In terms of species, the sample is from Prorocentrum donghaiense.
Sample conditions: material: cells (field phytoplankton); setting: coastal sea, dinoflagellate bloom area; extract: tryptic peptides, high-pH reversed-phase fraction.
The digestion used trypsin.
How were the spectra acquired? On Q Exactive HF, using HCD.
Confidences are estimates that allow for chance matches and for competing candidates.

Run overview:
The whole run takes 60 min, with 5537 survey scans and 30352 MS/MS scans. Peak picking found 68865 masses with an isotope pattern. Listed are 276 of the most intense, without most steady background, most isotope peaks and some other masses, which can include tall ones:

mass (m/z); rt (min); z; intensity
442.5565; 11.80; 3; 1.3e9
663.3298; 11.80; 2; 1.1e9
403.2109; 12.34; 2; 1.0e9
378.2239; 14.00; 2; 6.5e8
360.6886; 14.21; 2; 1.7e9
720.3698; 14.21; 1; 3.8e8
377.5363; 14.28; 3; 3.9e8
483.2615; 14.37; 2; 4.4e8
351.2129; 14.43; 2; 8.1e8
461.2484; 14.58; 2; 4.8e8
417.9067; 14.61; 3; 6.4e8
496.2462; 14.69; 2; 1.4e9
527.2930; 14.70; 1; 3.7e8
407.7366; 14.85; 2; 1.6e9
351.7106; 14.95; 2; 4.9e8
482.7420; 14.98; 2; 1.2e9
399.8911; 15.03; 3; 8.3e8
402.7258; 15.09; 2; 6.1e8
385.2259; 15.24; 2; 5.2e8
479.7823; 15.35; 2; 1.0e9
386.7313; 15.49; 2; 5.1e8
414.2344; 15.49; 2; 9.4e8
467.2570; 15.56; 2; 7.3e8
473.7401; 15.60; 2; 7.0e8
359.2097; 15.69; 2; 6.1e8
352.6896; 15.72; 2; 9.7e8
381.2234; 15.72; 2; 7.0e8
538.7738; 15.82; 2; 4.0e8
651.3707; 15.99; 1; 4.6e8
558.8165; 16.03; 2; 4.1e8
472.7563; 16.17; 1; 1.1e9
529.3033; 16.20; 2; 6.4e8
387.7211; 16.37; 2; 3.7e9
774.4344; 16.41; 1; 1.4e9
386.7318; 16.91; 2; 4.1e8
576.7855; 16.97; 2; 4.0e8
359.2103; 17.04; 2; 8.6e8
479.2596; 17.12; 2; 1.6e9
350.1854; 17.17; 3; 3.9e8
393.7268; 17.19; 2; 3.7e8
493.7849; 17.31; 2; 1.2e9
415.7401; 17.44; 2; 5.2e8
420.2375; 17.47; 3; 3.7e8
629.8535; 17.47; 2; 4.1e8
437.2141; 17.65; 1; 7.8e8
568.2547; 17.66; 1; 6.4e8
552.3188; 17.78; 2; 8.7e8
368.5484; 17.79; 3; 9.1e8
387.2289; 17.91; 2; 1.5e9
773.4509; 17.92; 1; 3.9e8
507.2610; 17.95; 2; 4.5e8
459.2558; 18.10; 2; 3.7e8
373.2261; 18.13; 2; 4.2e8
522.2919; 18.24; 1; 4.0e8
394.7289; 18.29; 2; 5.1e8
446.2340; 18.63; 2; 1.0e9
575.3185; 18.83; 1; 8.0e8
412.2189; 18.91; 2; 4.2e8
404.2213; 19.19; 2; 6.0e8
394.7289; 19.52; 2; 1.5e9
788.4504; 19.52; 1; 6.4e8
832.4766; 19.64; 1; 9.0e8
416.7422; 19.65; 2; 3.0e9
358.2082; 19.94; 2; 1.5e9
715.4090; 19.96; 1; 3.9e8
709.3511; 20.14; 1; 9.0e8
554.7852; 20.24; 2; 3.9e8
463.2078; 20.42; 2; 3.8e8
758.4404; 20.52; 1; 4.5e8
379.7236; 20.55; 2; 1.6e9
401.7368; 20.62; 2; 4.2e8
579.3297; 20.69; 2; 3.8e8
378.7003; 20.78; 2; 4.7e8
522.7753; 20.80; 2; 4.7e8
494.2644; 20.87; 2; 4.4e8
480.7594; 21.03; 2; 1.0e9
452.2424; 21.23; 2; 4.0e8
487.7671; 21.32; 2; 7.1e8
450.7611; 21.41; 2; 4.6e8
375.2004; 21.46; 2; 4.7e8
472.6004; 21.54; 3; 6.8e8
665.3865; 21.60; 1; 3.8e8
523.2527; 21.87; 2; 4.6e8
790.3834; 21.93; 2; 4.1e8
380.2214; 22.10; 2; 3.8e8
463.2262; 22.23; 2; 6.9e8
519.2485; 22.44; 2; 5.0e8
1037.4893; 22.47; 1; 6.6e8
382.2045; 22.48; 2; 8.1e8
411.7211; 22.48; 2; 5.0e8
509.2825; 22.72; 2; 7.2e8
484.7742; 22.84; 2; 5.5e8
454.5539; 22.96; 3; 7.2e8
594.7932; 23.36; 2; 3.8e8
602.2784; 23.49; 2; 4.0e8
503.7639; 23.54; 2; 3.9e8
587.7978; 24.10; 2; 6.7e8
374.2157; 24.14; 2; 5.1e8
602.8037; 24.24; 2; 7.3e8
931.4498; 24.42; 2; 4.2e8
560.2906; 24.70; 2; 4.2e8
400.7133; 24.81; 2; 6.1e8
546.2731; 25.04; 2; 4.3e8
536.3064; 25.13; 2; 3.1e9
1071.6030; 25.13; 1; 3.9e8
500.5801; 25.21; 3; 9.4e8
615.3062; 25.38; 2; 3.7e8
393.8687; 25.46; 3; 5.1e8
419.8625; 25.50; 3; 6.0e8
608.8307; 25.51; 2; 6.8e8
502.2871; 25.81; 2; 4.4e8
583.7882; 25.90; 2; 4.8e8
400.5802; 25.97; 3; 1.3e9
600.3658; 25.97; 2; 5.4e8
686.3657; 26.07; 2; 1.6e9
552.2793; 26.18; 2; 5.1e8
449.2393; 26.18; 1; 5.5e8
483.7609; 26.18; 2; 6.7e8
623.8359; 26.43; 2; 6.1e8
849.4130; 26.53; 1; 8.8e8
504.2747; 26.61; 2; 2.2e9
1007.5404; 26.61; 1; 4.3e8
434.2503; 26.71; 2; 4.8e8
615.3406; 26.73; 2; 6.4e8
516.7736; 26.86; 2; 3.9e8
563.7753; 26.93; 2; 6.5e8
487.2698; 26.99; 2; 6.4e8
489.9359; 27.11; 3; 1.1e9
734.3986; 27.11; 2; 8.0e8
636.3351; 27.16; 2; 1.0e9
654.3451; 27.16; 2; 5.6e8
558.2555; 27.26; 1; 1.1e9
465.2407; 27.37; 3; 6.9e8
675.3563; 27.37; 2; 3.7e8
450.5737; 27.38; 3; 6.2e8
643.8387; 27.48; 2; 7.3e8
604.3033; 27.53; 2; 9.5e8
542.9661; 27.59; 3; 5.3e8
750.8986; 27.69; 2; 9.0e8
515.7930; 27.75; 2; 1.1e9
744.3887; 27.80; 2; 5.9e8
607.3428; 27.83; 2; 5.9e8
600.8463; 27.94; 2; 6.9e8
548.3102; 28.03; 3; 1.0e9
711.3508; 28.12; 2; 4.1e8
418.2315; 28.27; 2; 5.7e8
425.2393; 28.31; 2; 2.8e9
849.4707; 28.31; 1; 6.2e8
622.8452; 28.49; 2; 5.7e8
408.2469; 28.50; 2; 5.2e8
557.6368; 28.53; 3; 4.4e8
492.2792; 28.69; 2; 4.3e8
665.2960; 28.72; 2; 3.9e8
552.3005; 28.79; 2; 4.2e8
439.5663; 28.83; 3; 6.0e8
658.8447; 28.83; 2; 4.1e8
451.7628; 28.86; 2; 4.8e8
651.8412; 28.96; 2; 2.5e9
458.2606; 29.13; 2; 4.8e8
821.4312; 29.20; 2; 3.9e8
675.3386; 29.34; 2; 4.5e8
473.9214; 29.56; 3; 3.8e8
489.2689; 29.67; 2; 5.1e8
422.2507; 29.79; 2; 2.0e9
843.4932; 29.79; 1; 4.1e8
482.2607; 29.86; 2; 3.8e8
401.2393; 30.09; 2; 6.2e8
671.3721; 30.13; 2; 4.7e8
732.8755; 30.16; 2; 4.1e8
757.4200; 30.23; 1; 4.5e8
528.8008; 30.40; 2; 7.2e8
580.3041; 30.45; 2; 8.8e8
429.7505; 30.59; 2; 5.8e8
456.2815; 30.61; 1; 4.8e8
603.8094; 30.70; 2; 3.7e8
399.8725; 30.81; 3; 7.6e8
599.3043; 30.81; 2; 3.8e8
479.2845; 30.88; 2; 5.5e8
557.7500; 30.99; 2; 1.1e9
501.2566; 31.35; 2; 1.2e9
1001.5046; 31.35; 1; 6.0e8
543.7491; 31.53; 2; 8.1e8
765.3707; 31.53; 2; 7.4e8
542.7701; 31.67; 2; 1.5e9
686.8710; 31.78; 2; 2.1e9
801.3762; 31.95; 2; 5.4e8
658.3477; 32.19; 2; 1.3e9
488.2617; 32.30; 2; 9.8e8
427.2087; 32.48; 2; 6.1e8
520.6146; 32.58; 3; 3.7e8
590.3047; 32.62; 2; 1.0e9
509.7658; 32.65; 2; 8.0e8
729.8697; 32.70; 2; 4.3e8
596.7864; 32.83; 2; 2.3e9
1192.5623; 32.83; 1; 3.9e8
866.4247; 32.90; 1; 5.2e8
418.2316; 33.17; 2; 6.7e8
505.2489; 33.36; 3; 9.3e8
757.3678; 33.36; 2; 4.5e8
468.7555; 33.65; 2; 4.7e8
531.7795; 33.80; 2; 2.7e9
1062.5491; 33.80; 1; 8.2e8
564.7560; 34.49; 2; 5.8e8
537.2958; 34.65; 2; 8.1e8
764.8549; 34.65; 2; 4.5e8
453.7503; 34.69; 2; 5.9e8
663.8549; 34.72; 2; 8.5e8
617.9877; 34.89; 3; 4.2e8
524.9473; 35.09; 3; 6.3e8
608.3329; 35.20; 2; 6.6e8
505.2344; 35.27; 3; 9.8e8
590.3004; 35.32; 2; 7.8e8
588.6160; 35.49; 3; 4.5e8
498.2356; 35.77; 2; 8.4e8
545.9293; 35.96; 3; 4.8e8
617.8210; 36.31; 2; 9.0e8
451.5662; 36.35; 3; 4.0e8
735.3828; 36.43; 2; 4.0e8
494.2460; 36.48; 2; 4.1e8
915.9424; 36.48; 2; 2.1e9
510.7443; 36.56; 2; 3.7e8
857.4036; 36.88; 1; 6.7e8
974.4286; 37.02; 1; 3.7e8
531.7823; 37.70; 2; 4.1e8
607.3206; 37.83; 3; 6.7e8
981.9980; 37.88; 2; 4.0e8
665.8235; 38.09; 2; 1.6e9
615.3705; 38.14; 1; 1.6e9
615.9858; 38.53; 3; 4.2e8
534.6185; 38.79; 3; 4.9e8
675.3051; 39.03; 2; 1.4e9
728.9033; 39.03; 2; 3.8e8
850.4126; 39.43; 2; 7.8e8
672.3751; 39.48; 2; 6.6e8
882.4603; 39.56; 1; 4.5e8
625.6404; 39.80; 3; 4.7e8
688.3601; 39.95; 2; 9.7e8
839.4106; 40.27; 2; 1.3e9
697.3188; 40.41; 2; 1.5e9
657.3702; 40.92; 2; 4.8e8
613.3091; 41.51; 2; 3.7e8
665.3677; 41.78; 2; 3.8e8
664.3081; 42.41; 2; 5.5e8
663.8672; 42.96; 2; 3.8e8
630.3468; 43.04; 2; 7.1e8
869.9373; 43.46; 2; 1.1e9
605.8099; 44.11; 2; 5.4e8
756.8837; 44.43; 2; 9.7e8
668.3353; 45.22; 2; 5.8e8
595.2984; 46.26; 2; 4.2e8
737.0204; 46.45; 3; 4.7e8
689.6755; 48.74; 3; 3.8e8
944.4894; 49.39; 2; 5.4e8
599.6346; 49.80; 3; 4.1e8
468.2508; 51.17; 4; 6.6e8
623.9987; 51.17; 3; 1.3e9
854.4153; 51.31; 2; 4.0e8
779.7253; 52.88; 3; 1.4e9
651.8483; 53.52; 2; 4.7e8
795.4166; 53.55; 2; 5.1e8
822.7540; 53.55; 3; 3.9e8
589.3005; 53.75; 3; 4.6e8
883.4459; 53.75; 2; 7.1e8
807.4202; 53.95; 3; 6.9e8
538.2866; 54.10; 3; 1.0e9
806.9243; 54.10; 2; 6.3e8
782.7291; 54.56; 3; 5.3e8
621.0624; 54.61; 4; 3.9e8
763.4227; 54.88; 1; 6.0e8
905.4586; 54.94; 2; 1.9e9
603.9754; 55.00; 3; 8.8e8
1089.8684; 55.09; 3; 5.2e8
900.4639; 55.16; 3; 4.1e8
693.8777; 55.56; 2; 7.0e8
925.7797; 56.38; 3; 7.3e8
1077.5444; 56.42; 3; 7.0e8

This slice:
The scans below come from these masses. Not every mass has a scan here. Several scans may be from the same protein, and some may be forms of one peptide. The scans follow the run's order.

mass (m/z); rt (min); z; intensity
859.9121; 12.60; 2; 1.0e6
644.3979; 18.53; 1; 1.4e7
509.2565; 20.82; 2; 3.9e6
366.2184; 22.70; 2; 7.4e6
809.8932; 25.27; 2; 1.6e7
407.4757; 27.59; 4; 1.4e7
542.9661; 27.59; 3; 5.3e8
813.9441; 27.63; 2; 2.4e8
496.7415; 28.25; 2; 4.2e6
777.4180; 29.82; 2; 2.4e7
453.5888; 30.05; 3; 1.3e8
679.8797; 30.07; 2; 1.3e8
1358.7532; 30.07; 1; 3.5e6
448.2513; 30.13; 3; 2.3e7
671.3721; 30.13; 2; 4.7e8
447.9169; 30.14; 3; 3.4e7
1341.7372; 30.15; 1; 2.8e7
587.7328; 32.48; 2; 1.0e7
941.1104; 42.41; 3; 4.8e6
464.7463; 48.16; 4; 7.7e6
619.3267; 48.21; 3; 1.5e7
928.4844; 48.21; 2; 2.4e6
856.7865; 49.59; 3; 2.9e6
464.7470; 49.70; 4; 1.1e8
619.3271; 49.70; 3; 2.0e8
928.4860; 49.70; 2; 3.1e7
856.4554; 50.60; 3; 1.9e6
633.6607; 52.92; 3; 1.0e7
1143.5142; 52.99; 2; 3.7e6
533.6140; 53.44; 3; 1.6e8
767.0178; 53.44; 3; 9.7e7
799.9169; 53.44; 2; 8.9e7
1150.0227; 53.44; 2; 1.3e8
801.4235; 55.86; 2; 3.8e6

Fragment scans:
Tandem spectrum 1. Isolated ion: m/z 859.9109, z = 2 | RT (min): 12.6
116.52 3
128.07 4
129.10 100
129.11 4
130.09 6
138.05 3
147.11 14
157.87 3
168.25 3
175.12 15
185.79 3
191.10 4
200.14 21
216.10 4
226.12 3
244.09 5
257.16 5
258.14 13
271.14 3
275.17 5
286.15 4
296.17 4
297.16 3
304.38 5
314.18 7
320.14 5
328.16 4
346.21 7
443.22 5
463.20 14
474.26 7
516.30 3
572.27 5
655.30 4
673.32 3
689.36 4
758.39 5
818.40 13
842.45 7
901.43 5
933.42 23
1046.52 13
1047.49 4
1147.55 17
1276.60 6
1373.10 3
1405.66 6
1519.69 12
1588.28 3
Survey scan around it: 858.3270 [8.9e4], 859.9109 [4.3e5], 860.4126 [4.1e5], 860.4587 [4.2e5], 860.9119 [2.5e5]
Peptide candidates: none found

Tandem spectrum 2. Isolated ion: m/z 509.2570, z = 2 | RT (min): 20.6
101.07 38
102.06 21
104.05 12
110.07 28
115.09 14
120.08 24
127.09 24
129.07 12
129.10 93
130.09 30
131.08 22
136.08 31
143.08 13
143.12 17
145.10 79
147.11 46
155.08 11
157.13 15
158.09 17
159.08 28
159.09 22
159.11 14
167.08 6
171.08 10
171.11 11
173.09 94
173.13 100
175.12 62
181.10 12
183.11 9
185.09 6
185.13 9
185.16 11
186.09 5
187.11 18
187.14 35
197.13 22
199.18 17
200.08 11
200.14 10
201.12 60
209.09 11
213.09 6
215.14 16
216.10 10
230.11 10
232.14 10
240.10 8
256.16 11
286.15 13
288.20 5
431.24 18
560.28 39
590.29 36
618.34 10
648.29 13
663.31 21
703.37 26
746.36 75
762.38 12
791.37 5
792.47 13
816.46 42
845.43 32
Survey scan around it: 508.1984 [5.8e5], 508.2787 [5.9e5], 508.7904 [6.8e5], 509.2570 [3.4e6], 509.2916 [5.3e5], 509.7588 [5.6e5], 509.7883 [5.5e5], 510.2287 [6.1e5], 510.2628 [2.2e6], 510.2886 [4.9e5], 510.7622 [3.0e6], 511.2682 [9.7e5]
Peptide candidates:
1. TAVWEQQR - very likely
Protein: Uncharacterized protein (PCOR1329_LOCUS6094, A0ABN9PXZ3, Prorocentrum cordatum)
What each peak is:
imm Q 101.07
imm E 102.06
a2 145.10
b2-H2O 155.08
y1-NH3 158.09
imm W 159.09
b2 173.09
y1 175.12
y2-NH3 286.15
y3 431.24
y4 560.28
y5 746.36
y6 845.43

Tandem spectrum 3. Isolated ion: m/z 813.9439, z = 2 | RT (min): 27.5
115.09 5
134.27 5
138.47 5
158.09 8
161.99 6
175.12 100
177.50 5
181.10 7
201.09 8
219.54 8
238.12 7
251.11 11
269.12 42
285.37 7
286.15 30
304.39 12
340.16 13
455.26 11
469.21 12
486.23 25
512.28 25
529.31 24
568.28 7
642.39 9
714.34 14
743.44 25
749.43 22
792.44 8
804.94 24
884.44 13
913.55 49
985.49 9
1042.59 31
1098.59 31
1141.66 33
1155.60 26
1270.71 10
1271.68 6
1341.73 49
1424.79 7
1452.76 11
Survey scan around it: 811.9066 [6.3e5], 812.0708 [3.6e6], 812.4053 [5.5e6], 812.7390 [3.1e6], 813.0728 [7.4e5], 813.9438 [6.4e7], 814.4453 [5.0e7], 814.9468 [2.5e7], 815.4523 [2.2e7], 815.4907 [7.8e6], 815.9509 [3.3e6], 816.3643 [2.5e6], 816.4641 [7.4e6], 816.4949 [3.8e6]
Peptide candidates:
1. ERAEVEAVTLGPTVR - near certain
Protein: 40S ribosomal protein S14 (PCOR1329_LOCUS12420, A0ABN9QM81, Prorocentrum cordatum)
What each peak is:
y1-NH3 158.09
y1 175.12
AE internal 201.09
b2-NH3 269.12
b2 286.15
b3-NH3 340.16
y4-NH3 455.26
b4-NH3 469.21
b4 486.23
y5-NH3 512.28
y5 529.31
b5-NH3 568.28
y6 642.39
b6 714.34
y7 743.44
y14++ 749.43
precursor-H2O++ 804.94
b8 884.44
y9 913.55
b9 985.49
y10 1042.59
b10 1098.59
y11 1141.66
b11 1155.60
y12 1270.71
y13 1341.73
b14 1452.76

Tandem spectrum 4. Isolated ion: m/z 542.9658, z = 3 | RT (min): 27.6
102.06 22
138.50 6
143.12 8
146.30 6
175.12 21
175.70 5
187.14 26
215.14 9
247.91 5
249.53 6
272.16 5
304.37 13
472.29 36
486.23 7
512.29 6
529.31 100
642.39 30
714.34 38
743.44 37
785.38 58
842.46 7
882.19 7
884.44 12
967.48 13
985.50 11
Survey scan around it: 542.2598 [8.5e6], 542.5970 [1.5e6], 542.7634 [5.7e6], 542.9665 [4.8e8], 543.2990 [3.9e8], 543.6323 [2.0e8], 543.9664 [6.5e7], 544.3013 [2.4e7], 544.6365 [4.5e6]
The same neutral mass as scan 3, at another charge and at about the same time. The peaks in common include scan 3's b4, b6, b8, b9, y1, y5, y6 and y7.
Peptide candidates:
1. ERAEVEAVTLGPTVR - near certain
Protein: 40S ribosomal protein S14 (PCOR1329_LOCUS12420, A0ABN9QM81, Prorocentrum cordatum)
What each peak is:
a1 102.06
y1 175.12
TL-CO internal 187.14
TL internal 215.14
AVT internal 272.16
y4 472.29
b4 486.23
y5 529.31
y6 642.39
b6 714.34
y7 743.44
b7 785.38
b8 884.44
b9-H2O 967.48
b9 985.50

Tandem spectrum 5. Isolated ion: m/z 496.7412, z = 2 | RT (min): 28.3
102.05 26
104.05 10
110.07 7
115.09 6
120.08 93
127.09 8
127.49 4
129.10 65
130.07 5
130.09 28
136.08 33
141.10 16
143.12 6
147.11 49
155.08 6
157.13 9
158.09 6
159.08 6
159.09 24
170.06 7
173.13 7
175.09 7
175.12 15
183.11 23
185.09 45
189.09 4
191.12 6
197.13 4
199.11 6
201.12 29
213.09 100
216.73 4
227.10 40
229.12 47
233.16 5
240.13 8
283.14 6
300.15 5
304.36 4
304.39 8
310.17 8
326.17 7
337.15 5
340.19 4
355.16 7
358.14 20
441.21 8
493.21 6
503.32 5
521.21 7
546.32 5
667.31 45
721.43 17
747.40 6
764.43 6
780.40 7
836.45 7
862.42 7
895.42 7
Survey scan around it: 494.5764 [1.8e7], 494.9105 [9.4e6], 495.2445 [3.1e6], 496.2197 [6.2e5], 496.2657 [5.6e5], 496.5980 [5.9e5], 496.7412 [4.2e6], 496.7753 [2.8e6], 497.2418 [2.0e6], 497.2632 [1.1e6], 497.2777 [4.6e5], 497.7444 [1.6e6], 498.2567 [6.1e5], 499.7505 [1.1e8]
Peptide candidates:
1. PDIPEMYK - near certain
Protein: a variant or close relative of Uncharacterized protein (PCOR1329_LOCUS66653, A0ABN9WES9, Prorocentrum cordatum)
What each peak is:
imm E 102.05
imm M 104.05
y1-H2O 129.10
y1-NH3 130.09
imm Y 136.08
y1 147.11
a2 185.09
b2 213.09
y2 310.17
b3 326.17
IPE internal 340.19
PEM internal 358.14
y3 441.21
y5 667.31
y6 780.40
y7 895.42

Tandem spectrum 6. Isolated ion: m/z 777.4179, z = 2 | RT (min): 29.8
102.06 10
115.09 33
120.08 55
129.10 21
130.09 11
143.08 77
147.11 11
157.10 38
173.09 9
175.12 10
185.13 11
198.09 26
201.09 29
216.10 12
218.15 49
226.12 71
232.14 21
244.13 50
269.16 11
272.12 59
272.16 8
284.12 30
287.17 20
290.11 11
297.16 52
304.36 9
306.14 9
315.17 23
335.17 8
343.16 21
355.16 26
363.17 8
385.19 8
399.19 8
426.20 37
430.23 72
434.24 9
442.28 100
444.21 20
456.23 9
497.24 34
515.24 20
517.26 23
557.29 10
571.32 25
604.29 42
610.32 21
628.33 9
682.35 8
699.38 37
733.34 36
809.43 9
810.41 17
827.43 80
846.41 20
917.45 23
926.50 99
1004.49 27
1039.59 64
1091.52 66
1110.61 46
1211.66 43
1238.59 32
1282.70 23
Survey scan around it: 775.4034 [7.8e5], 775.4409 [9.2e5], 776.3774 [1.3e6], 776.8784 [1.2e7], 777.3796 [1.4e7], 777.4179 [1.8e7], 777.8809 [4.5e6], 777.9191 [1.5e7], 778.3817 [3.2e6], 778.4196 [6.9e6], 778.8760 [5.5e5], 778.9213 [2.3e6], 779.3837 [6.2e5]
Peptide candidates:
1. AAEATALVQQEPLGR - near certain
Protein: Uncharacterized protein (PCOR1329_LOCUS66653, A0ABN9WES9, Prorocentrum cordatum)
What each peak is:
imm E 102.06
a2 115.09
b2 143.08
AT internal 173.09
y1 175.12
AL internal 185.13
AE internal 201.09
y2 232.14
a3 244.13
b3 272.12
a4 315.17
b4 343.16
QEP internal 355.16
b5-H2O 426.20
y4 442.28
b5 444.21
b6-H2O 497.24
b6 515.24
y5 571.32
b7-H2O 610.32
b7 628.33
y6-NH3 682.35
y6 699.38
y7-H2O 809.43
y7-NH3 810.41
y7 827.43
y8 926.50
y9 1039.59
y10 1110.61
y11 1211.66
y12 1282.70

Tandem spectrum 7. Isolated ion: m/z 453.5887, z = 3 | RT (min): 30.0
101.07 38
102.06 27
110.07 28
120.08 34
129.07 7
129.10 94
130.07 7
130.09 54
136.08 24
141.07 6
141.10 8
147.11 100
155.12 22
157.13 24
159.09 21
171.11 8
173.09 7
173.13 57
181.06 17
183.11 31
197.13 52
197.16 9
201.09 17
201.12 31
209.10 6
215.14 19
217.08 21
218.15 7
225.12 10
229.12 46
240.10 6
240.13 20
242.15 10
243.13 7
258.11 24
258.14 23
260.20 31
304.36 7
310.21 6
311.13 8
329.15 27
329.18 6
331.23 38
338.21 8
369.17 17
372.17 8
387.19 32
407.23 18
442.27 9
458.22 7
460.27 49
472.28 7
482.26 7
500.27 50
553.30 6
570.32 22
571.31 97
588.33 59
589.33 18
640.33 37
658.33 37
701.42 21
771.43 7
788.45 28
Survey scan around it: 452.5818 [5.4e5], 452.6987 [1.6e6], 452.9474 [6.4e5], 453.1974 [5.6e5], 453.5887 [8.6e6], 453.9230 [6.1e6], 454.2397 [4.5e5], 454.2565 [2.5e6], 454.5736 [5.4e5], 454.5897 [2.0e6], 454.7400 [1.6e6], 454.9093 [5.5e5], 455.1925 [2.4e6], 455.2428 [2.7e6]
Peptide candidates:
1. KEEIASLQEALK - near certain
Protein: Uncharacterized protein (PCOR1329_LOCUS66653, A0ABN9WES9, Prorocentrum cordatum)
What each peak is:
imm Q 101.07
imm E 102.06
y1-H2O 129.10
y1-NH3 130.09
y1 147.11
EA-CO internal 173.09
SL-CO internal 173.13
SL-H2O internal 183.11
EA internal 201.09
SL internal 201.12
EI-CO internal 215.14
EI-H2O internal 225.12
QE-H2O internal 240.10
b2-H2O 240.13
LQ internal 242.15
EI internal 243.13
QE internal 258.11
b2 258.14
y2 260.20
QEA-H2O internal 311.13
QEA internal 329.15
SLQ internal 329.18
y3 331.23
b3-H2O 369.17
EEI internal 372.17
b3 387.19
SLQE internal 458.22
y4 460.27
a4 472.28
b4-H2O 482.26
b4 500.27
b5-H2O 553.30
y5-H2O 570.32
b5 571.31
y5 588.33
b6-H2O 640.33
b6 658.33
y6 701.42
b7 771.43
y7 788.45

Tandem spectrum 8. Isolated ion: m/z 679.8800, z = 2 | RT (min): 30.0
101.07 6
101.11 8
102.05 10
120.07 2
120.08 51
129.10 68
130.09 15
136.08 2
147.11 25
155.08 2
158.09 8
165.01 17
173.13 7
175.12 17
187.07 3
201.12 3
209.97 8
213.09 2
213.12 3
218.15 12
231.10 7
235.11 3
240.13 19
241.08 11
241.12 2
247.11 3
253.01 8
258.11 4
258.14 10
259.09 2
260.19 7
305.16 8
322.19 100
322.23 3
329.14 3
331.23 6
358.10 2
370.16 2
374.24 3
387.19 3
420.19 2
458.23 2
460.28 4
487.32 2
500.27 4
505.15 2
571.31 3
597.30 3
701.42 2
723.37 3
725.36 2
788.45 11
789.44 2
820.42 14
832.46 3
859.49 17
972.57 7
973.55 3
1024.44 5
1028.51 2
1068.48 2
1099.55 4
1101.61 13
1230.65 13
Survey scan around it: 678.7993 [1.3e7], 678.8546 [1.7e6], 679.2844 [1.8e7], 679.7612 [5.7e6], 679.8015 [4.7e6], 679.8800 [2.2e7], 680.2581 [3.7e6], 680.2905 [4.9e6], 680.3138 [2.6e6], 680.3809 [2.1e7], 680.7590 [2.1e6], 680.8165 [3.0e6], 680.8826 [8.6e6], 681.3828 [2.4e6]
The same neutral mass as scan 7, in a different charge state and at about the same time. The peaks in common include that scan's b4, b5, y1, y2, y3, y4, y6 and y7.
Peptide candidates:
1. KEEIASLQEALK - near certain
Protein: Uncharacterized protein (PCOR1329_LOCUS66653, A0ABN9WES9, Prorocentrum cordatum)
What each peak is:
imm Q 101.07
a1 101.11
imm E 102.05
y1-H2O 129.10
y1-NH3 130.09
y1 147.11
b2-H2O 240.13
b2-NH3 241.12
b2 258.14
y2 260.19
QEA internal 329.14
y3 331.23
b3-NH3 370.16
b3 387.19
SLQE internal 458.23
y4 460.28
b4 500.27
b5 571.31
y6 701.42
y7 788.45
y8 859.49
y9 972.57
b10 1099.55
y10 1101.61
y11 1230.65

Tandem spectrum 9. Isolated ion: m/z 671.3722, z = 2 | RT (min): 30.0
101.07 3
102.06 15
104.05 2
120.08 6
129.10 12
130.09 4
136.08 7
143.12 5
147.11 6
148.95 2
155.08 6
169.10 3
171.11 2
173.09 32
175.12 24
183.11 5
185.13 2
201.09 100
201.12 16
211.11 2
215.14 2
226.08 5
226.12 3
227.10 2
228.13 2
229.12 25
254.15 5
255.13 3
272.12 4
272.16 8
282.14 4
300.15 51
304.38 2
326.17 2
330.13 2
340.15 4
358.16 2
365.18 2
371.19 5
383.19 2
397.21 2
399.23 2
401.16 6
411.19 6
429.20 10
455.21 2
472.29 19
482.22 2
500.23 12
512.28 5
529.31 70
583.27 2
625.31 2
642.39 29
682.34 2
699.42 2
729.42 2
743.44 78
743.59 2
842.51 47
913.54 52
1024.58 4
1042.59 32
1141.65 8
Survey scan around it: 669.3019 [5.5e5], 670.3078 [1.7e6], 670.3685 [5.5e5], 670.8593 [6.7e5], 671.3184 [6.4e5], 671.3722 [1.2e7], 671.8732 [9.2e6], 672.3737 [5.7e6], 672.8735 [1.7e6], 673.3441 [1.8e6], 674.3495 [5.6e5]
Relative to scan 3, the neutral mass is about 285.14 Da lighter. Shared peaks include scan 3's y1, y5, y6, y7, y9, y10 and y11. Shifted by that mass: scan 3's b4 to 201.09 (b2 here), b6 to 429.20 (b4 here).
Peptide candidates:
1. AEVEAVTLGPTVR - near certain
Protein: 40S ribosomal protein S14 (PCOR1329_LOCUS12420, A0ABN9QM81, Prorocentrum cordatum)
What each peak is:
imm E 102.06
AV-CO internal 143.12
GP internal 155.08
AV internal 171.11
a2 173.09
y1 175.12
b2 201.09
EV-H2O internal 211.11
TL internal 215.14
EV internal 229.12
a3 272.16
b3-H2O 282.14
b3 300.15
EVE-H2O internal 340.15
EVE internal 358.16
VEAV internal 399.23
b4-H2O 411.19
b4 429.20
b5-H2O 482.22
b5 500.23
y5-NH3 512.28
y5 529.31
y6 642.39
b7-H2O 682.34
y7 743.44
y8 842.51
y9 913.54
y10-H2O 1024.58
y10 1042.59
y11 1141.65

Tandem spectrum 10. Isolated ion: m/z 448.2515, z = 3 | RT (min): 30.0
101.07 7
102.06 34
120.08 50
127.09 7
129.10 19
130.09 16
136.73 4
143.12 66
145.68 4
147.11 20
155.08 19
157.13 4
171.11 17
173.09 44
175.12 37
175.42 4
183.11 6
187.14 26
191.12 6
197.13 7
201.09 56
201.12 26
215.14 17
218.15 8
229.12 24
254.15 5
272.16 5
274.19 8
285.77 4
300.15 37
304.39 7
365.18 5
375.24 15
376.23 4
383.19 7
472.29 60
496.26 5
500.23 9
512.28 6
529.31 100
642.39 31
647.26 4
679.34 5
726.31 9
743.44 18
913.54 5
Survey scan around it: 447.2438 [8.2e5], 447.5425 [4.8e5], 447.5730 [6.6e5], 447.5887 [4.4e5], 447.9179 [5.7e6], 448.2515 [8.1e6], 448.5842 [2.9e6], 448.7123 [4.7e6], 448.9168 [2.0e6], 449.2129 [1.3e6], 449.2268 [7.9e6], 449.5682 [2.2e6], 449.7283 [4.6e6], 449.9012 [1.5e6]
Peptide candidates:
1. AEVEAVTLGPTVR via the M+1 peak - near certain
Protein: 40S ribosomal protein S14 (PCOR1329_LOCUS12420, A0ABN9QM81, Prorocentrum cordatum)
What each peak is:
imm E 102.06
GP-CO internal 127.09
AV-CO internal 143.12
GP internal 155.08
AV internal 171.11
a2 173.09
y1 175.12
VT-H2O internal 183.11
TL-CO internal 187.14
TL-H2O internal 197.13
b2 201.09
VT internal 201.12
TL internal 215.14
EV internal 229.12
a3 272.16
y2 274.19
b3 300.15
y3 375.24
y4 472.29
b5 500.23
y5-NH3 512.28
y5 529.31
y6 642.39
y7 743.44
y9 913.54

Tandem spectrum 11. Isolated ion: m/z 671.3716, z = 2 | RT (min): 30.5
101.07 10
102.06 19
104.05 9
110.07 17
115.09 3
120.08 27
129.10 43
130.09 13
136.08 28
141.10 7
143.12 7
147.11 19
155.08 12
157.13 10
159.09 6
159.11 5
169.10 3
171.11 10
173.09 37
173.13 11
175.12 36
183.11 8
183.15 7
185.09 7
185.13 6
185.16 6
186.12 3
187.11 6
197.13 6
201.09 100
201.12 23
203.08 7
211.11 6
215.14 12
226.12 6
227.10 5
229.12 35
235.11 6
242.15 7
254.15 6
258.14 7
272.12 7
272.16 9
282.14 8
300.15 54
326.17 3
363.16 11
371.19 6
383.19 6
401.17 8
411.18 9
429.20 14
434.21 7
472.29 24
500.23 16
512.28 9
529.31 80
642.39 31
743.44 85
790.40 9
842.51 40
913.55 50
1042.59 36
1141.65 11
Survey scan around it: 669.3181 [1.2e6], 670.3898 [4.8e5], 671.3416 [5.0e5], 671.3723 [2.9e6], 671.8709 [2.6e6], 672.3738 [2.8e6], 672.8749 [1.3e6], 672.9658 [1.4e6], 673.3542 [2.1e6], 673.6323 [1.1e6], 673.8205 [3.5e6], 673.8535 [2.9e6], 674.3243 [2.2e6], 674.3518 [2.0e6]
Same precursor as scan 9. Shared peaks include that scan's y1, y5, y6, y7, y8, y9, y10 and y11.
Peptide candidates:
1. AEVEAVTLGPTVR - near certain
Protein: 40S ribosomal protein S14 (PCOR1329_LOCUS12420, A0ABN9QM81, Prorocentrum cordatum)
What each peak is:
imm E 102.06
AV-CO internal 143.12
GP internal 155.08
AV internal 171.11
a2 173.09
y1 175.12
TL-H2O internal 197.13
b2 201.09
EV-H2O internal 211.11
TL internal 215.14
EV internal 229.12
a3 272.16
b3-H2O 282.14
b3 300.15
b4-H2O 411.18
b4 429.20
y4 472.29
b5 500.23
y5-NH3 512.28
y5 529.31
y6 642.39
y7 743.44
y8 842.51
y9 913.55
y10 1042.59
y11 1141.65

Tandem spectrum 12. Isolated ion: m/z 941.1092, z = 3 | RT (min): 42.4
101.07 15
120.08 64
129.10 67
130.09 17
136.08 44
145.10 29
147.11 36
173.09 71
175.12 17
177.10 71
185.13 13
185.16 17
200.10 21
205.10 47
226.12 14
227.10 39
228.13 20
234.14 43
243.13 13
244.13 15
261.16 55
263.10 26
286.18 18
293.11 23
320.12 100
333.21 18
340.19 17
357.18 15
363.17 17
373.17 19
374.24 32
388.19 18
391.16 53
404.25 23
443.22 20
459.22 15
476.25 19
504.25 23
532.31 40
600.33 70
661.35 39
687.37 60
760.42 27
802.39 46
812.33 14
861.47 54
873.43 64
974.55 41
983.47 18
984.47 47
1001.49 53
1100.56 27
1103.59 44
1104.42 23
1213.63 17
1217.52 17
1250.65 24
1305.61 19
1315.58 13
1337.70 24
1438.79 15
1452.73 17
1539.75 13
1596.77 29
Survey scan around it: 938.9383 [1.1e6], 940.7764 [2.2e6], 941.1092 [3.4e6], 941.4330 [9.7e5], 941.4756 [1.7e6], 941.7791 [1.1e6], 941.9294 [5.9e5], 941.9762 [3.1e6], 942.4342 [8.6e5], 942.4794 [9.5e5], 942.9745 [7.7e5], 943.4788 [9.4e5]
Peptide candidates:
1. GFDALGMTEHQQYELVQADSPELNK via the M+1 peak - near certain
Protein: RNA cytidine acetyltransferase (PCOR1329_LOCUS4731, A0ABN9PP44, Prorocentrum cordatum)
What each peak is:
imm Q 101.07
imm F 120.08
y1-H2O 129.10
y1-NH3 130.09
imm Y 136.08
y1 147.11
a2 177.10
AL internal 185.13
QA internal 200.10
b2 205.10
PE internal 227.10
VQ internal 228.13
EL internal 243.13
y2-NH3 244.13
y2 261.16
FD internal 263.10
YE internal 293.11
b3 320.12
PEL internal 340.19
ELN internal 357.18
a4 363.17
y3 374.24
b4 391.16
a5 476.25
b5 504.25
y5 600.33
y6 687.37
y7 802.39
y8 873.43
y9-H2O 983.47
y9-NH3 984.47
y9 1001.49
y10 1100.56
y11 1213.63
b12 1315.58

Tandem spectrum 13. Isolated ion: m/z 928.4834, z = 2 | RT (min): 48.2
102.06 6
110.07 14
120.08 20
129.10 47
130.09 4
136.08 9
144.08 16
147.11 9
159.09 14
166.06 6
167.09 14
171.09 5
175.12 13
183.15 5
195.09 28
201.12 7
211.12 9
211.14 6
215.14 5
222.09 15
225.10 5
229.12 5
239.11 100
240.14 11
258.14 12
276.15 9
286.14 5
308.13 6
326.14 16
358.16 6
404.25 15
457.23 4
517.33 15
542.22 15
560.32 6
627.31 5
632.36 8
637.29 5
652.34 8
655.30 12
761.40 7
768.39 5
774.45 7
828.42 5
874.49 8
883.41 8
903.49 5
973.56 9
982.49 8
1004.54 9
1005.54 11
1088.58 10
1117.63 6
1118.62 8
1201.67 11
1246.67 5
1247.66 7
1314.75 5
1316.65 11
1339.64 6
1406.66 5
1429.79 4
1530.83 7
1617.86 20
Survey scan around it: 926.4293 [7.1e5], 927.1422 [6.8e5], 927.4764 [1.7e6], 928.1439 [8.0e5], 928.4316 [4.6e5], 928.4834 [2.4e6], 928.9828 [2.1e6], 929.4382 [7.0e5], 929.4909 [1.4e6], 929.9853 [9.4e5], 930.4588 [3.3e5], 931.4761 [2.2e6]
Peptide candidates:
1. THSSDILDLLEDLKEK - near certain
Protein: EF-hand domain-containing protein (PCOR1329_LOCUS14376, A0ABN9QUT7, Prorocentrum cordatum)
What each peak is:
imm E 102.06
imm H 110.07
y1-H2O 129.10
y1-NH3 130.09
y1 147.11
a2 211.12
b2 239.11
y2-H2O 258.14
y2 276.15
b3-H2O 308.13
b3 326.14
LED internal 358.16
y3 404.25
DILD internal 457.23
y4 517.33
y5 632.36
y6 761.40
y7 874.49
b9 982.49
b12 1339.64
y13 1530.83
y14 1617.86

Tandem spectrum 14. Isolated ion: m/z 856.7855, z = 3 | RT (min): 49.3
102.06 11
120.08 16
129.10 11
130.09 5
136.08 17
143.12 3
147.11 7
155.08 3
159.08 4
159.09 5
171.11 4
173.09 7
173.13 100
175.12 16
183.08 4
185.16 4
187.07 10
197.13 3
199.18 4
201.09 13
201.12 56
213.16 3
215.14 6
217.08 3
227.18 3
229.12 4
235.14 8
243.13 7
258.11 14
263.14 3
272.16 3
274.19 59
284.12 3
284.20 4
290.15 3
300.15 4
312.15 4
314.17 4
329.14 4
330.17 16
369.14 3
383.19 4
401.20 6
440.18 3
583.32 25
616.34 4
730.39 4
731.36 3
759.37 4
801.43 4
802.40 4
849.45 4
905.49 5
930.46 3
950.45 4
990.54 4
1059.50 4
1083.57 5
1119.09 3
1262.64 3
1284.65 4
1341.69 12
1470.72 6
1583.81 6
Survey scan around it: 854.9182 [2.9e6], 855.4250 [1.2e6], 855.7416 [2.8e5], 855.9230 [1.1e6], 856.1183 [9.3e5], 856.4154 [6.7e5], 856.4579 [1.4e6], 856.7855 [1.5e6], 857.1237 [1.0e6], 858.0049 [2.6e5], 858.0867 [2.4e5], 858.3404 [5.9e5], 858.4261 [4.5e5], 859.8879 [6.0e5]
Peptide candidates:
1. SLEAGEAVLLLEGPKEEAFPPDVR via the M+2 peak - near certain
Protein: EF-hand domain-containing protein (PCOR1329_LOCUS14376, A0ABN9QUT7, Prorocentrum cordatum)
What each peak is:
imm E 102.06
imm F 120.08
AV-CO internal 143.12
GP internal 155.08
GE-CO internal 159.08
AV internal 171.11
EA-CO internal 173.09
a2 173.13
y1 175.12
EA-H2O internal 183.08
VL-CO internal 185.16
GE internal 187.07
LL-CO internal 199.18
EA internal 201.09
b2 201.12
VL internal 213.16
LE-CO internal 215.14
LL internal 227.18
LE internal 243.13
EAG internal 258.11
y2 274.19
EGP internal 284.12
AVL internal 284.20
b3-H2O 312.15
LEA internal 314.17
AGEA internal 329.14
b3 330.17
b4-H2O 383.19
b4 401.20
y5 583.32
y6 730.39
y7 801.43
y16++ 905.49
y8 930.46
y18++ 990.54
y9 1059.50
y20++ 1083.57
y21++ 1119.09
y11 1284.65
y12 1341.69
y13 1470.72
y14 1583.81

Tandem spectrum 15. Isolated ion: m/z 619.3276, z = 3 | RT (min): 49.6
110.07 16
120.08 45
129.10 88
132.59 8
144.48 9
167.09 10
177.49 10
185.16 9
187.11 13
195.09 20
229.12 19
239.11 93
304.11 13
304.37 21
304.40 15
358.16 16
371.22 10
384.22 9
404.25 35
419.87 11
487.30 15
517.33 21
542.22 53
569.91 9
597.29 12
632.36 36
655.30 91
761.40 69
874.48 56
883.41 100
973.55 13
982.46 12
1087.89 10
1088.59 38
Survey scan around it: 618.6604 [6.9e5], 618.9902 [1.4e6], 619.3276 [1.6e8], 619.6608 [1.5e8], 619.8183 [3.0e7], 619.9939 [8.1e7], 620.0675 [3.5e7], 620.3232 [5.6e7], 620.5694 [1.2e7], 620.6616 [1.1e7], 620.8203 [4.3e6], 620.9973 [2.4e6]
Same neutral mass as scan 13, at another charge. The peaks in common include scan 13's b2, y3, y4, y5, y6 and y7.
Peptide candidates:
1. THSSDILDLLEDLKEK - very likely
Protein: EF-hand domain-containing protein (PCOR1329_LOCUS14376, A0ABN9QUT7, Prorocentrum cordatum)
What each peak is:
imm H 110.07
y1-H2O 129.10
b2 239.11
LED internal 358.16
y3 404.25
y4 517.33
y5 632.36
y6 761.40
y7 874.48

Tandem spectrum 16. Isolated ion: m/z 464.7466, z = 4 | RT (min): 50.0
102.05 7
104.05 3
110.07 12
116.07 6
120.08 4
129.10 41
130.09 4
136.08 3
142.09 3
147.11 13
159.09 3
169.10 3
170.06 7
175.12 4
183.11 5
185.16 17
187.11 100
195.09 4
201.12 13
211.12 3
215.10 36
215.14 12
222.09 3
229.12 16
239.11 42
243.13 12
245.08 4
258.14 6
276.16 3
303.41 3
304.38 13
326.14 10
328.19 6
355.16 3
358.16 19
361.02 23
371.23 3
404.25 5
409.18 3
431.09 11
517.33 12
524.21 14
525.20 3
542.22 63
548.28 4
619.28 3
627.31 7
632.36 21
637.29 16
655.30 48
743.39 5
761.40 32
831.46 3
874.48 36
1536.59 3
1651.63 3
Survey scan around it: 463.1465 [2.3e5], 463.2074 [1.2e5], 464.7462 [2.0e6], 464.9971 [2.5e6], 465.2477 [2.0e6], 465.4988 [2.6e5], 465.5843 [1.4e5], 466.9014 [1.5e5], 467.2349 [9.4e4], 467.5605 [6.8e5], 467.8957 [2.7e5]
Same neutral mass as scan 15, in a different charge state and at about the same time. The peaks in common include scan 15's b2, y3, y4, y5, y6 and y7.
Peptide candidates:
1. THSSDILDLLEDLKEK - near certain
Protein: EF-hand domain-containing protein (PCOR1329_LOCUS14376, A0ABN9QUT7, Prorocentrum cordatum)
What each peak is:
imm E 102.05
imm H 110.07
y1-H2O 129.10
y1-NH3 130.09
y1 147.11
a2 211.12
b2 239.11
y2-H2O 258.14
y2 276.16
b3 326.14
LED internal 358.16
y3 404.25
y4 517.33
b10++ 548.28
y5 632.36
y6-H2O 743.39
y6 761.40
y7 874.48

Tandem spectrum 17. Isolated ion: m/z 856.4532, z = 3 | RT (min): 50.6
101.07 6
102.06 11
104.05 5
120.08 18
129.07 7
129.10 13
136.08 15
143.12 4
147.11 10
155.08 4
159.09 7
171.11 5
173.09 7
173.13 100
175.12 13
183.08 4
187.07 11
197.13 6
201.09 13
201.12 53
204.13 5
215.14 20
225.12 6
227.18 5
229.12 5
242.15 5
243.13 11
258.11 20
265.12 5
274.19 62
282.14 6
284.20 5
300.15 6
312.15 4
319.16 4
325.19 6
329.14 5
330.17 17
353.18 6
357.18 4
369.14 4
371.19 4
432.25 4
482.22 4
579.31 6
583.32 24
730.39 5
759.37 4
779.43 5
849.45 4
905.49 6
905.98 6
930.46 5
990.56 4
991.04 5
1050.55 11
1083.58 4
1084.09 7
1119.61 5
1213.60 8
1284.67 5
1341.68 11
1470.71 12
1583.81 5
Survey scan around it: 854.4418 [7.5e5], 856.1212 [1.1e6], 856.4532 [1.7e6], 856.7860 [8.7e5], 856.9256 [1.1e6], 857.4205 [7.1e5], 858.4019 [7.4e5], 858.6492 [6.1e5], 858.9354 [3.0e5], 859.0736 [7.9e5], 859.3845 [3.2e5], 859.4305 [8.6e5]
Peptide candidates:
1. SLEAGEAVLLLEGPKEEAFPPDVR via the M+1 peak - near certain
Protein: EF-hand domain-containing protein (PCOR1329_LOCUS14376, A0ABN9QUT7, Prorocentrum cordatum)
What each peak is:
AG-CO internal 101.07
imm E 102.06
imm F 120.08
AG internal 129.07
AV-CO internal 143.12
GP internal 155.08
AV internal 171.11
EA-CO internal 173.09
a2 173.13
y1 175.12
EA-H2O internal 183.08
GE internal 187.07
EA internal 201.09
b2 201.12
LE-CO internal 215.14
LE-H2O internal 225.12
LL internal 227.18
LE internal 243.13
EAG internal 258.11
y2 274.19
EAV-H2O internal 282.14
AVL internal 284.20
EAV internal 300.15
b3-H2O 312.15
AGEA internal 329.14
b3 330.17
GEAV internal 357.18
LEAG internal 371.19
y5 583.32
y6 730.39
y16++ 905.49
y8 930.46
y18++ 990.56
y20++ 1083.58
y20++ iso1 1084.09
y11 1284.67
y12 1341.68
y13 1470.71
y14 1583.81

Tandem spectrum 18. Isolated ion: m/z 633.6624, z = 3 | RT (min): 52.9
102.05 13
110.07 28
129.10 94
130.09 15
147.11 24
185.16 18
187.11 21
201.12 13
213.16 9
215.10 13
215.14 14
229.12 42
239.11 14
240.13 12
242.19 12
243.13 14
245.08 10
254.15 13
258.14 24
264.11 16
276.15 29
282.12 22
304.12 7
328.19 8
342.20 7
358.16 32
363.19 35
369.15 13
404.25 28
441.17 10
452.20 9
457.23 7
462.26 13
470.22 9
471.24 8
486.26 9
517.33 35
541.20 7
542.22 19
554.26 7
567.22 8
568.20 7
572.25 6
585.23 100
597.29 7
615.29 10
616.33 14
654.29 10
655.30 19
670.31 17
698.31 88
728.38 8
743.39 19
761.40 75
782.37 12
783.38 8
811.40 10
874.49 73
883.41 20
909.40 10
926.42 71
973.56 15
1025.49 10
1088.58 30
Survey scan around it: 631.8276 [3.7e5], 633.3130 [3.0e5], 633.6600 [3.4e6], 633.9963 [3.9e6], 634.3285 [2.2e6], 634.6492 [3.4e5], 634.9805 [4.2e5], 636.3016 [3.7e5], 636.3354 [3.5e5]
Relative to scan 15, this peptide measures about 43.00 Da heavier. The peaks in common include scan 15's y3, y4, y6 and y7. Shifted by that mass: that scan's b2 to 282.12.
Peptide candidates:
1. (carb)-THSSDILDLLEDLKEK - very likely
Protein: EF-hand domain-containing protein (PCOR1329_LOCUS14376, A0ABN9QUT7, Prorocentrum cordatum)
What each peak is:
imm E 102.05
imm H 110.07
y1-H2O 129.10
y1-NH3 130.09
y1 147.11
y2-H2O 258.14
b2-H2O 264.11
y2 276.15
b2 282.12
DIL internal 342.20
LED internal 358.16
b3 369.15
y3 404.25
DILD internal 457.23
DLLE internal 471.24
EDLK internal 486.26
y4 517.33
y6-H2O 743.39
y6 761.40
y7 874.49
b9 1025.49

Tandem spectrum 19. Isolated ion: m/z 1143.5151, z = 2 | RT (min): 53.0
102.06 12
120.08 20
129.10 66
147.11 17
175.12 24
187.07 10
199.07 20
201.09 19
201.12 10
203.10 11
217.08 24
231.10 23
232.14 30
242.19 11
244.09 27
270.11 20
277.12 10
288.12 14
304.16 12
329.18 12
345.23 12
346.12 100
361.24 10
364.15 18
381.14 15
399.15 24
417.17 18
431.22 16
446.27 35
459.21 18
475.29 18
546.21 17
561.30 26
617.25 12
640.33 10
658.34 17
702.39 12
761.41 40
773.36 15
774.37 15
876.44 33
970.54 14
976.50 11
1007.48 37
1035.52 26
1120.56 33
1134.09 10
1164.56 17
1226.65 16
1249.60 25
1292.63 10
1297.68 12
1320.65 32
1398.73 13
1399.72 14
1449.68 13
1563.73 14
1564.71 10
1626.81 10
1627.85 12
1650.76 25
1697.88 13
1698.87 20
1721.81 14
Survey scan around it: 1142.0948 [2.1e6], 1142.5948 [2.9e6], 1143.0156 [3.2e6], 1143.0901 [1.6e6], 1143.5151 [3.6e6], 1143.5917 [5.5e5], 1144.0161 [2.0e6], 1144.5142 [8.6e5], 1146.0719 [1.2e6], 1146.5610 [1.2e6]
Peptide candidates:
1. EASEFSANEAELMDSIDTLGR via the M+1 peak - very likely
Protein: EF-hand domain-containing protein (PCOR1329_LOCUS14376, A0ABN9QUT7, Prorocentrum cordatum)
What each peak is:
a1 102.06
imm F 120.08
y1 175.12
SE-H2O internal 199.07
b2 201.09
SI internal 201.12
SE internal 217.08
y2 232.14
NE internal 244.09
b3-H2O 270.11
EF internal 277.12
b3 288.12
y3 345.23
SEF internal 364.15
b4-H2O 399.15
y4 446.27
b5-H2O 546.21
y5 561.30
y7 761.41
y14-H2O++ 773.36
y8 876.44
y9 1007.48
y10 1120.56
y11 1249.60
y12 1320.65
y13 1449.68
y14 1563.73
y16 1721.81

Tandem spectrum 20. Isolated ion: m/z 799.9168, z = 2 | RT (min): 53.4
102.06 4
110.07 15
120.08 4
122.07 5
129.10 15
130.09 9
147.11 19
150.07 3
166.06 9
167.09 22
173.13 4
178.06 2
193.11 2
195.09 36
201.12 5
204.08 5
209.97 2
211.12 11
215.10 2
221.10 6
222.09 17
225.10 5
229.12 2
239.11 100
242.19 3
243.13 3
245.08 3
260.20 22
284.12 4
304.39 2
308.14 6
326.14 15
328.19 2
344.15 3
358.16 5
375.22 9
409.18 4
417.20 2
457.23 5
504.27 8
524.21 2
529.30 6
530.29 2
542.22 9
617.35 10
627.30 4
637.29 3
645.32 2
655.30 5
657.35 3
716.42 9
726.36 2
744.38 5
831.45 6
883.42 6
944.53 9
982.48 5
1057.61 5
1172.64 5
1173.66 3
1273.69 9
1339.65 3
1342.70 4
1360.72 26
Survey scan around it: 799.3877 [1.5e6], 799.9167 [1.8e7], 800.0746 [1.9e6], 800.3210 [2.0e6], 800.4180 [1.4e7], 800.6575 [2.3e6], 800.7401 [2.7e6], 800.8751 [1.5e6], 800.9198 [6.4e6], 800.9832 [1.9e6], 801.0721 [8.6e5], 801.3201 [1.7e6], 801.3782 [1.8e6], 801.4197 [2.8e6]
Compared with scan 13, this peptide measures about 257.13 Da lighter. Shared peaks include that scan's b2, b3, b9, b12 and y1. Shifted by that mass: scan 13's y4 to 260.20 (y2 here), y5 to 375.22 (y3 here), y6 to 504.27 (y4 here), y7 to 617.35 (y5 here), y13 to 1273.69 (y11 here).
Peptide candidates:
1. THSSDILDLLEDLK - near certain
Protein: EF-hand domain-containing protein (PCOR1329_LOCUS14376, A0ABN9QUT7, Prorocentrum cordatum)
What each peak is:
imm E 102.06
imm H 110.07
y1-H2O 129.10
y1-NH3 130.09
y1 147.11
DI-CO internal 201.12
a2 211.12
b2-H2O 221.10
HS internal 225.10
DI internal 229.12
b2 239.11
y2-H2O 242.19
LE internal 243.13
ED internal 245.08
y2 260.20
b3-H2O 308.14
b3 326.14
LED internal 358.16
y3 375.22
DILD internal 457.23
y4 504.27
y5 617.35
b9 982.48
y11 1273.69
b12 1339.65
y12-H2O 1342.70
y12 1360.72

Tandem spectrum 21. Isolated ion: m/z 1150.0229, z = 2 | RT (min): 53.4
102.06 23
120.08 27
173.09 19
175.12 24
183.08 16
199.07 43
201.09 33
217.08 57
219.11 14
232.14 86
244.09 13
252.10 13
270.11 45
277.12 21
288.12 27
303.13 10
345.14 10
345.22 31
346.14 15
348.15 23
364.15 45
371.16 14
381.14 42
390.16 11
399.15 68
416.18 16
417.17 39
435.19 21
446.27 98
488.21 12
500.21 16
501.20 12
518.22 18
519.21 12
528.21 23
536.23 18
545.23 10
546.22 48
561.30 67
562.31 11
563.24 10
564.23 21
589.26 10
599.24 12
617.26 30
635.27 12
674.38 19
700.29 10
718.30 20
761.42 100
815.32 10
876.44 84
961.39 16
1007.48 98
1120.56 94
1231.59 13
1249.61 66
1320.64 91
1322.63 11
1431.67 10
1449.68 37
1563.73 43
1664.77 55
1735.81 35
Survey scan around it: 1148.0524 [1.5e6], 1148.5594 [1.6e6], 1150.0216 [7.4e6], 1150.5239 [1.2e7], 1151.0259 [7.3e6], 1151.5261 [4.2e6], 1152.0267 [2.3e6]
Peptide candidates: none found

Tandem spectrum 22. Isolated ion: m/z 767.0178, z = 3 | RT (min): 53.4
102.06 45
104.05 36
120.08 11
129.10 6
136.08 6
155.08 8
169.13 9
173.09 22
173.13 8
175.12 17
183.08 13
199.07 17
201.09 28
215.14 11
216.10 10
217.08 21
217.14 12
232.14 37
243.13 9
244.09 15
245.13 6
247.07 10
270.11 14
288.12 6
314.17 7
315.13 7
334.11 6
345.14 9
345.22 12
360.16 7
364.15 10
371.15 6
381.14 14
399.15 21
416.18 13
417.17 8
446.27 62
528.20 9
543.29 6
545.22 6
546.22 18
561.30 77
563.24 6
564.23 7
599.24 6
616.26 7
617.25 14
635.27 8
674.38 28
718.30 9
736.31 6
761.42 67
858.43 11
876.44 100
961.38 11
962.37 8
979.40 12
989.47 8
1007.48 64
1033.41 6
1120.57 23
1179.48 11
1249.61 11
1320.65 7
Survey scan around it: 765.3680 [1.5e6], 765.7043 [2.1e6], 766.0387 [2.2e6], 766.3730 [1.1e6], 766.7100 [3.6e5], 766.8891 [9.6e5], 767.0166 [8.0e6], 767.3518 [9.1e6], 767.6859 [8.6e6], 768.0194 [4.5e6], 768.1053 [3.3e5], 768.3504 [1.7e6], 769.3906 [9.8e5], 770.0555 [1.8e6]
Peptide candidates: unidentified

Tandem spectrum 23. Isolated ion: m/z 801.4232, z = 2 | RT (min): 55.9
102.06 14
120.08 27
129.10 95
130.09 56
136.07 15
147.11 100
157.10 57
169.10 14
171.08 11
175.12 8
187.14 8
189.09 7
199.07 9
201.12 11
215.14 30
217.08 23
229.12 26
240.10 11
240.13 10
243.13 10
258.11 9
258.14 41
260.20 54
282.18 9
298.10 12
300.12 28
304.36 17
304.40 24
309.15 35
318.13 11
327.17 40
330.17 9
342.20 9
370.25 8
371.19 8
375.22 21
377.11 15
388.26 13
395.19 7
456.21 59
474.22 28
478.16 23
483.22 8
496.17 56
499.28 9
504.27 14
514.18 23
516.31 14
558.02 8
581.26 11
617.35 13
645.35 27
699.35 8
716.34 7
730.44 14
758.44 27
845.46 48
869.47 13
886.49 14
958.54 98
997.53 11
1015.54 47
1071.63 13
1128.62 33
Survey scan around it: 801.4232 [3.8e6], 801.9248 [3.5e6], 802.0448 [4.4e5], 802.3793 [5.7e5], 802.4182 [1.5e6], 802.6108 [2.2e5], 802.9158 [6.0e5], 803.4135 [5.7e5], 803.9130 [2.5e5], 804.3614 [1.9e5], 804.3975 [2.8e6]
Peptide candidates:
1. THSSDILDLLEDLK via the M+3 peak - near certain
Protein: EF-hand domain-containing protein (PCOR1329_LOCUS14376, A0ABN9QUT7, Prorocentrum cordatum)
What each peak is:
imm E 102.06
y1-H2O 129.10
y1-NH3 130.09
y1 147.11
y2 260.20
DIL internal 342.20
y3 375.22
y4 504.27
y5 617.35
y6 730.44
y7 845.46
y8 958.54
y9 1071.63

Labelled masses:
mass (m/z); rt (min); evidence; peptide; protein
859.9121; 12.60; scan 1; not assigned; -
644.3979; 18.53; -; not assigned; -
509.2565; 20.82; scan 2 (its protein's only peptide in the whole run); TAVWEQQR; Uncharacterized protein (A0ABN9PXZ3) (rests on one peptide)
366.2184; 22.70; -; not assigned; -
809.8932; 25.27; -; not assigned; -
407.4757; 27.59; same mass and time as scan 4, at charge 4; ERAEVEAVTLGPTVR; 40S ribosomal protein S14 (A0ABN9QM81)
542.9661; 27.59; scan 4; ERAEVEAVTLGPTVR; 40S ribosomal protein S14 (A0ABN9QM81)
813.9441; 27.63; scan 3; ERAEVEAVTLGPTVR; 40S ribosomal protein S14 (A0ABN9QM81)
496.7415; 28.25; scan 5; PDIPEMYK; a variant or close relative of Uncharacterized protein (A0ABN9WES9)
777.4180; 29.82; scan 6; AAEATALVQQEPLGR; Uncharacterized protein (A0ABN9WES9)
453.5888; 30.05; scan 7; KEEIASLQEALK; Uncharacterized protein (A0ABN9WES9)
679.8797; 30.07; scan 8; KEEIASLQEALK; Uncharacterized protein (A0ABN9WES9)
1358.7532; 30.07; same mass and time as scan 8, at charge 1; KEEIASLQEALK; Uncharacterized protein (A0ABN9WES9)
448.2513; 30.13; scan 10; AEVEAVTLGPTVR via the M+1 peak; 40S ribosomal protein S14 (A0ABN9QM81)
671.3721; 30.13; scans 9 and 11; AEVEAVTLGPTVR; 40S ribosomal protein S14 (A0ABN9QM81)
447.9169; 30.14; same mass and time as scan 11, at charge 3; AEVEAVTLGPTVR; 40S ribosomal protein S14 (A0ABN9QM81)
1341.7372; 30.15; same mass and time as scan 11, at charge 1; AEVEAVTLGPTVR; 40S ribosomal protein S14 (A0ABN9QM81)
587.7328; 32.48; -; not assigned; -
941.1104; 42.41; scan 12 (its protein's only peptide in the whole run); GFDALGMTEHQQYELVQADSPELNK via the M+1 peak; RNA cytidine acetyltransferase (A0ABN9PP44) (rests on one peptide)
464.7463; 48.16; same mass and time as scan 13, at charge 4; THSSDILDLLEDLKEK; EF-hand domain-containing protein (A0ABN9QUT7)
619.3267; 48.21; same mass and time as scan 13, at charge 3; THSSDILDLLEDLKEK; EF-hand domain-containing protein (A0ABN9QUT7)
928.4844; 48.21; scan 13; THSSDILDLLEDLKEK; EF-hand domain-containing protein (A0ABN9QUT7)
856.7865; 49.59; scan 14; SLEAGEAVLLLEGPKEEAFPPDVR via the M+2 peak; EF-hand domain-containing protein (A0ABN9QUT7)
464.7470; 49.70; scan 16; THSSDILDLLEDLKEK; EF-hand domain-containing protein (A0ABN9QUT7)
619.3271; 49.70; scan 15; THSSDILDLLEDLKEK; EF-hand domain-containing protein (A0ABN9QUT7)
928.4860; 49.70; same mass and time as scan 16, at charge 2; THSSDILDLLEDLKEK; EF-hand domain-containing protein (A0ABN9QUT7)
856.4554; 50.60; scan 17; SLEAGEAVLLLEGPKEEAFPPDVR via the M+1 peak; EF-hand domain-containing protein (A0ABN9QUT7)
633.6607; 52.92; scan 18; (carb)-THSSDILDLLEDLKEK; EF-hand domain-containing protein (A0ABN9QUT7)
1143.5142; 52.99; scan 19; EASEFSANEAELMDSIDTLGR via the M+1 peak; EF-hand domain-containing protein (A0ABN9QUT7)
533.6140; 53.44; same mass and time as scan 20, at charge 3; THSSDILDLLEDLK; EF-hand domain-containing protein (A0ABN9QUT7)
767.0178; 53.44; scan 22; not assigned; -
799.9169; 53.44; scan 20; THSSDILDLLEDLK; EF-hand domain-containing protein (A0ABN9QUT7)
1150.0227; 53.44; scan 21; not assigned; -
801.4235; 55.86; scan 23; THSSDILDLLEDLK via the M+3 peak; EF-hand domain-containing protein (A0ABN9QUT7)

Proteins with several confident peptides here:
- Scans 3, 4, 9, 10 and 11: 2 peptides of 40S ribosomal protein S14 (PCOR1329_LOCUS12420, A0ABN9QM81, Prorocentrum cordatum). These scans cover residues 29-43 of its 167 residues.
- Scans 5, 6, 7 and 8: 3 peptides of Uncharacterized protein (PCOR1329_LOCUS66653, A0ABN9WES9, Prorocentrum cordatum) or of its close relatives.
- Scans 13, 14, 15, 16, 17, 18, 19, 20 and 23: 4 peptides of EF-hand domain-containing protein (PCOR1329_LOCUS14376, A0ABN9QUT7, Prorocentrum cordatum). These scans cover residues 162-182, 257-272 and 1335-1358 of its 1458 residues.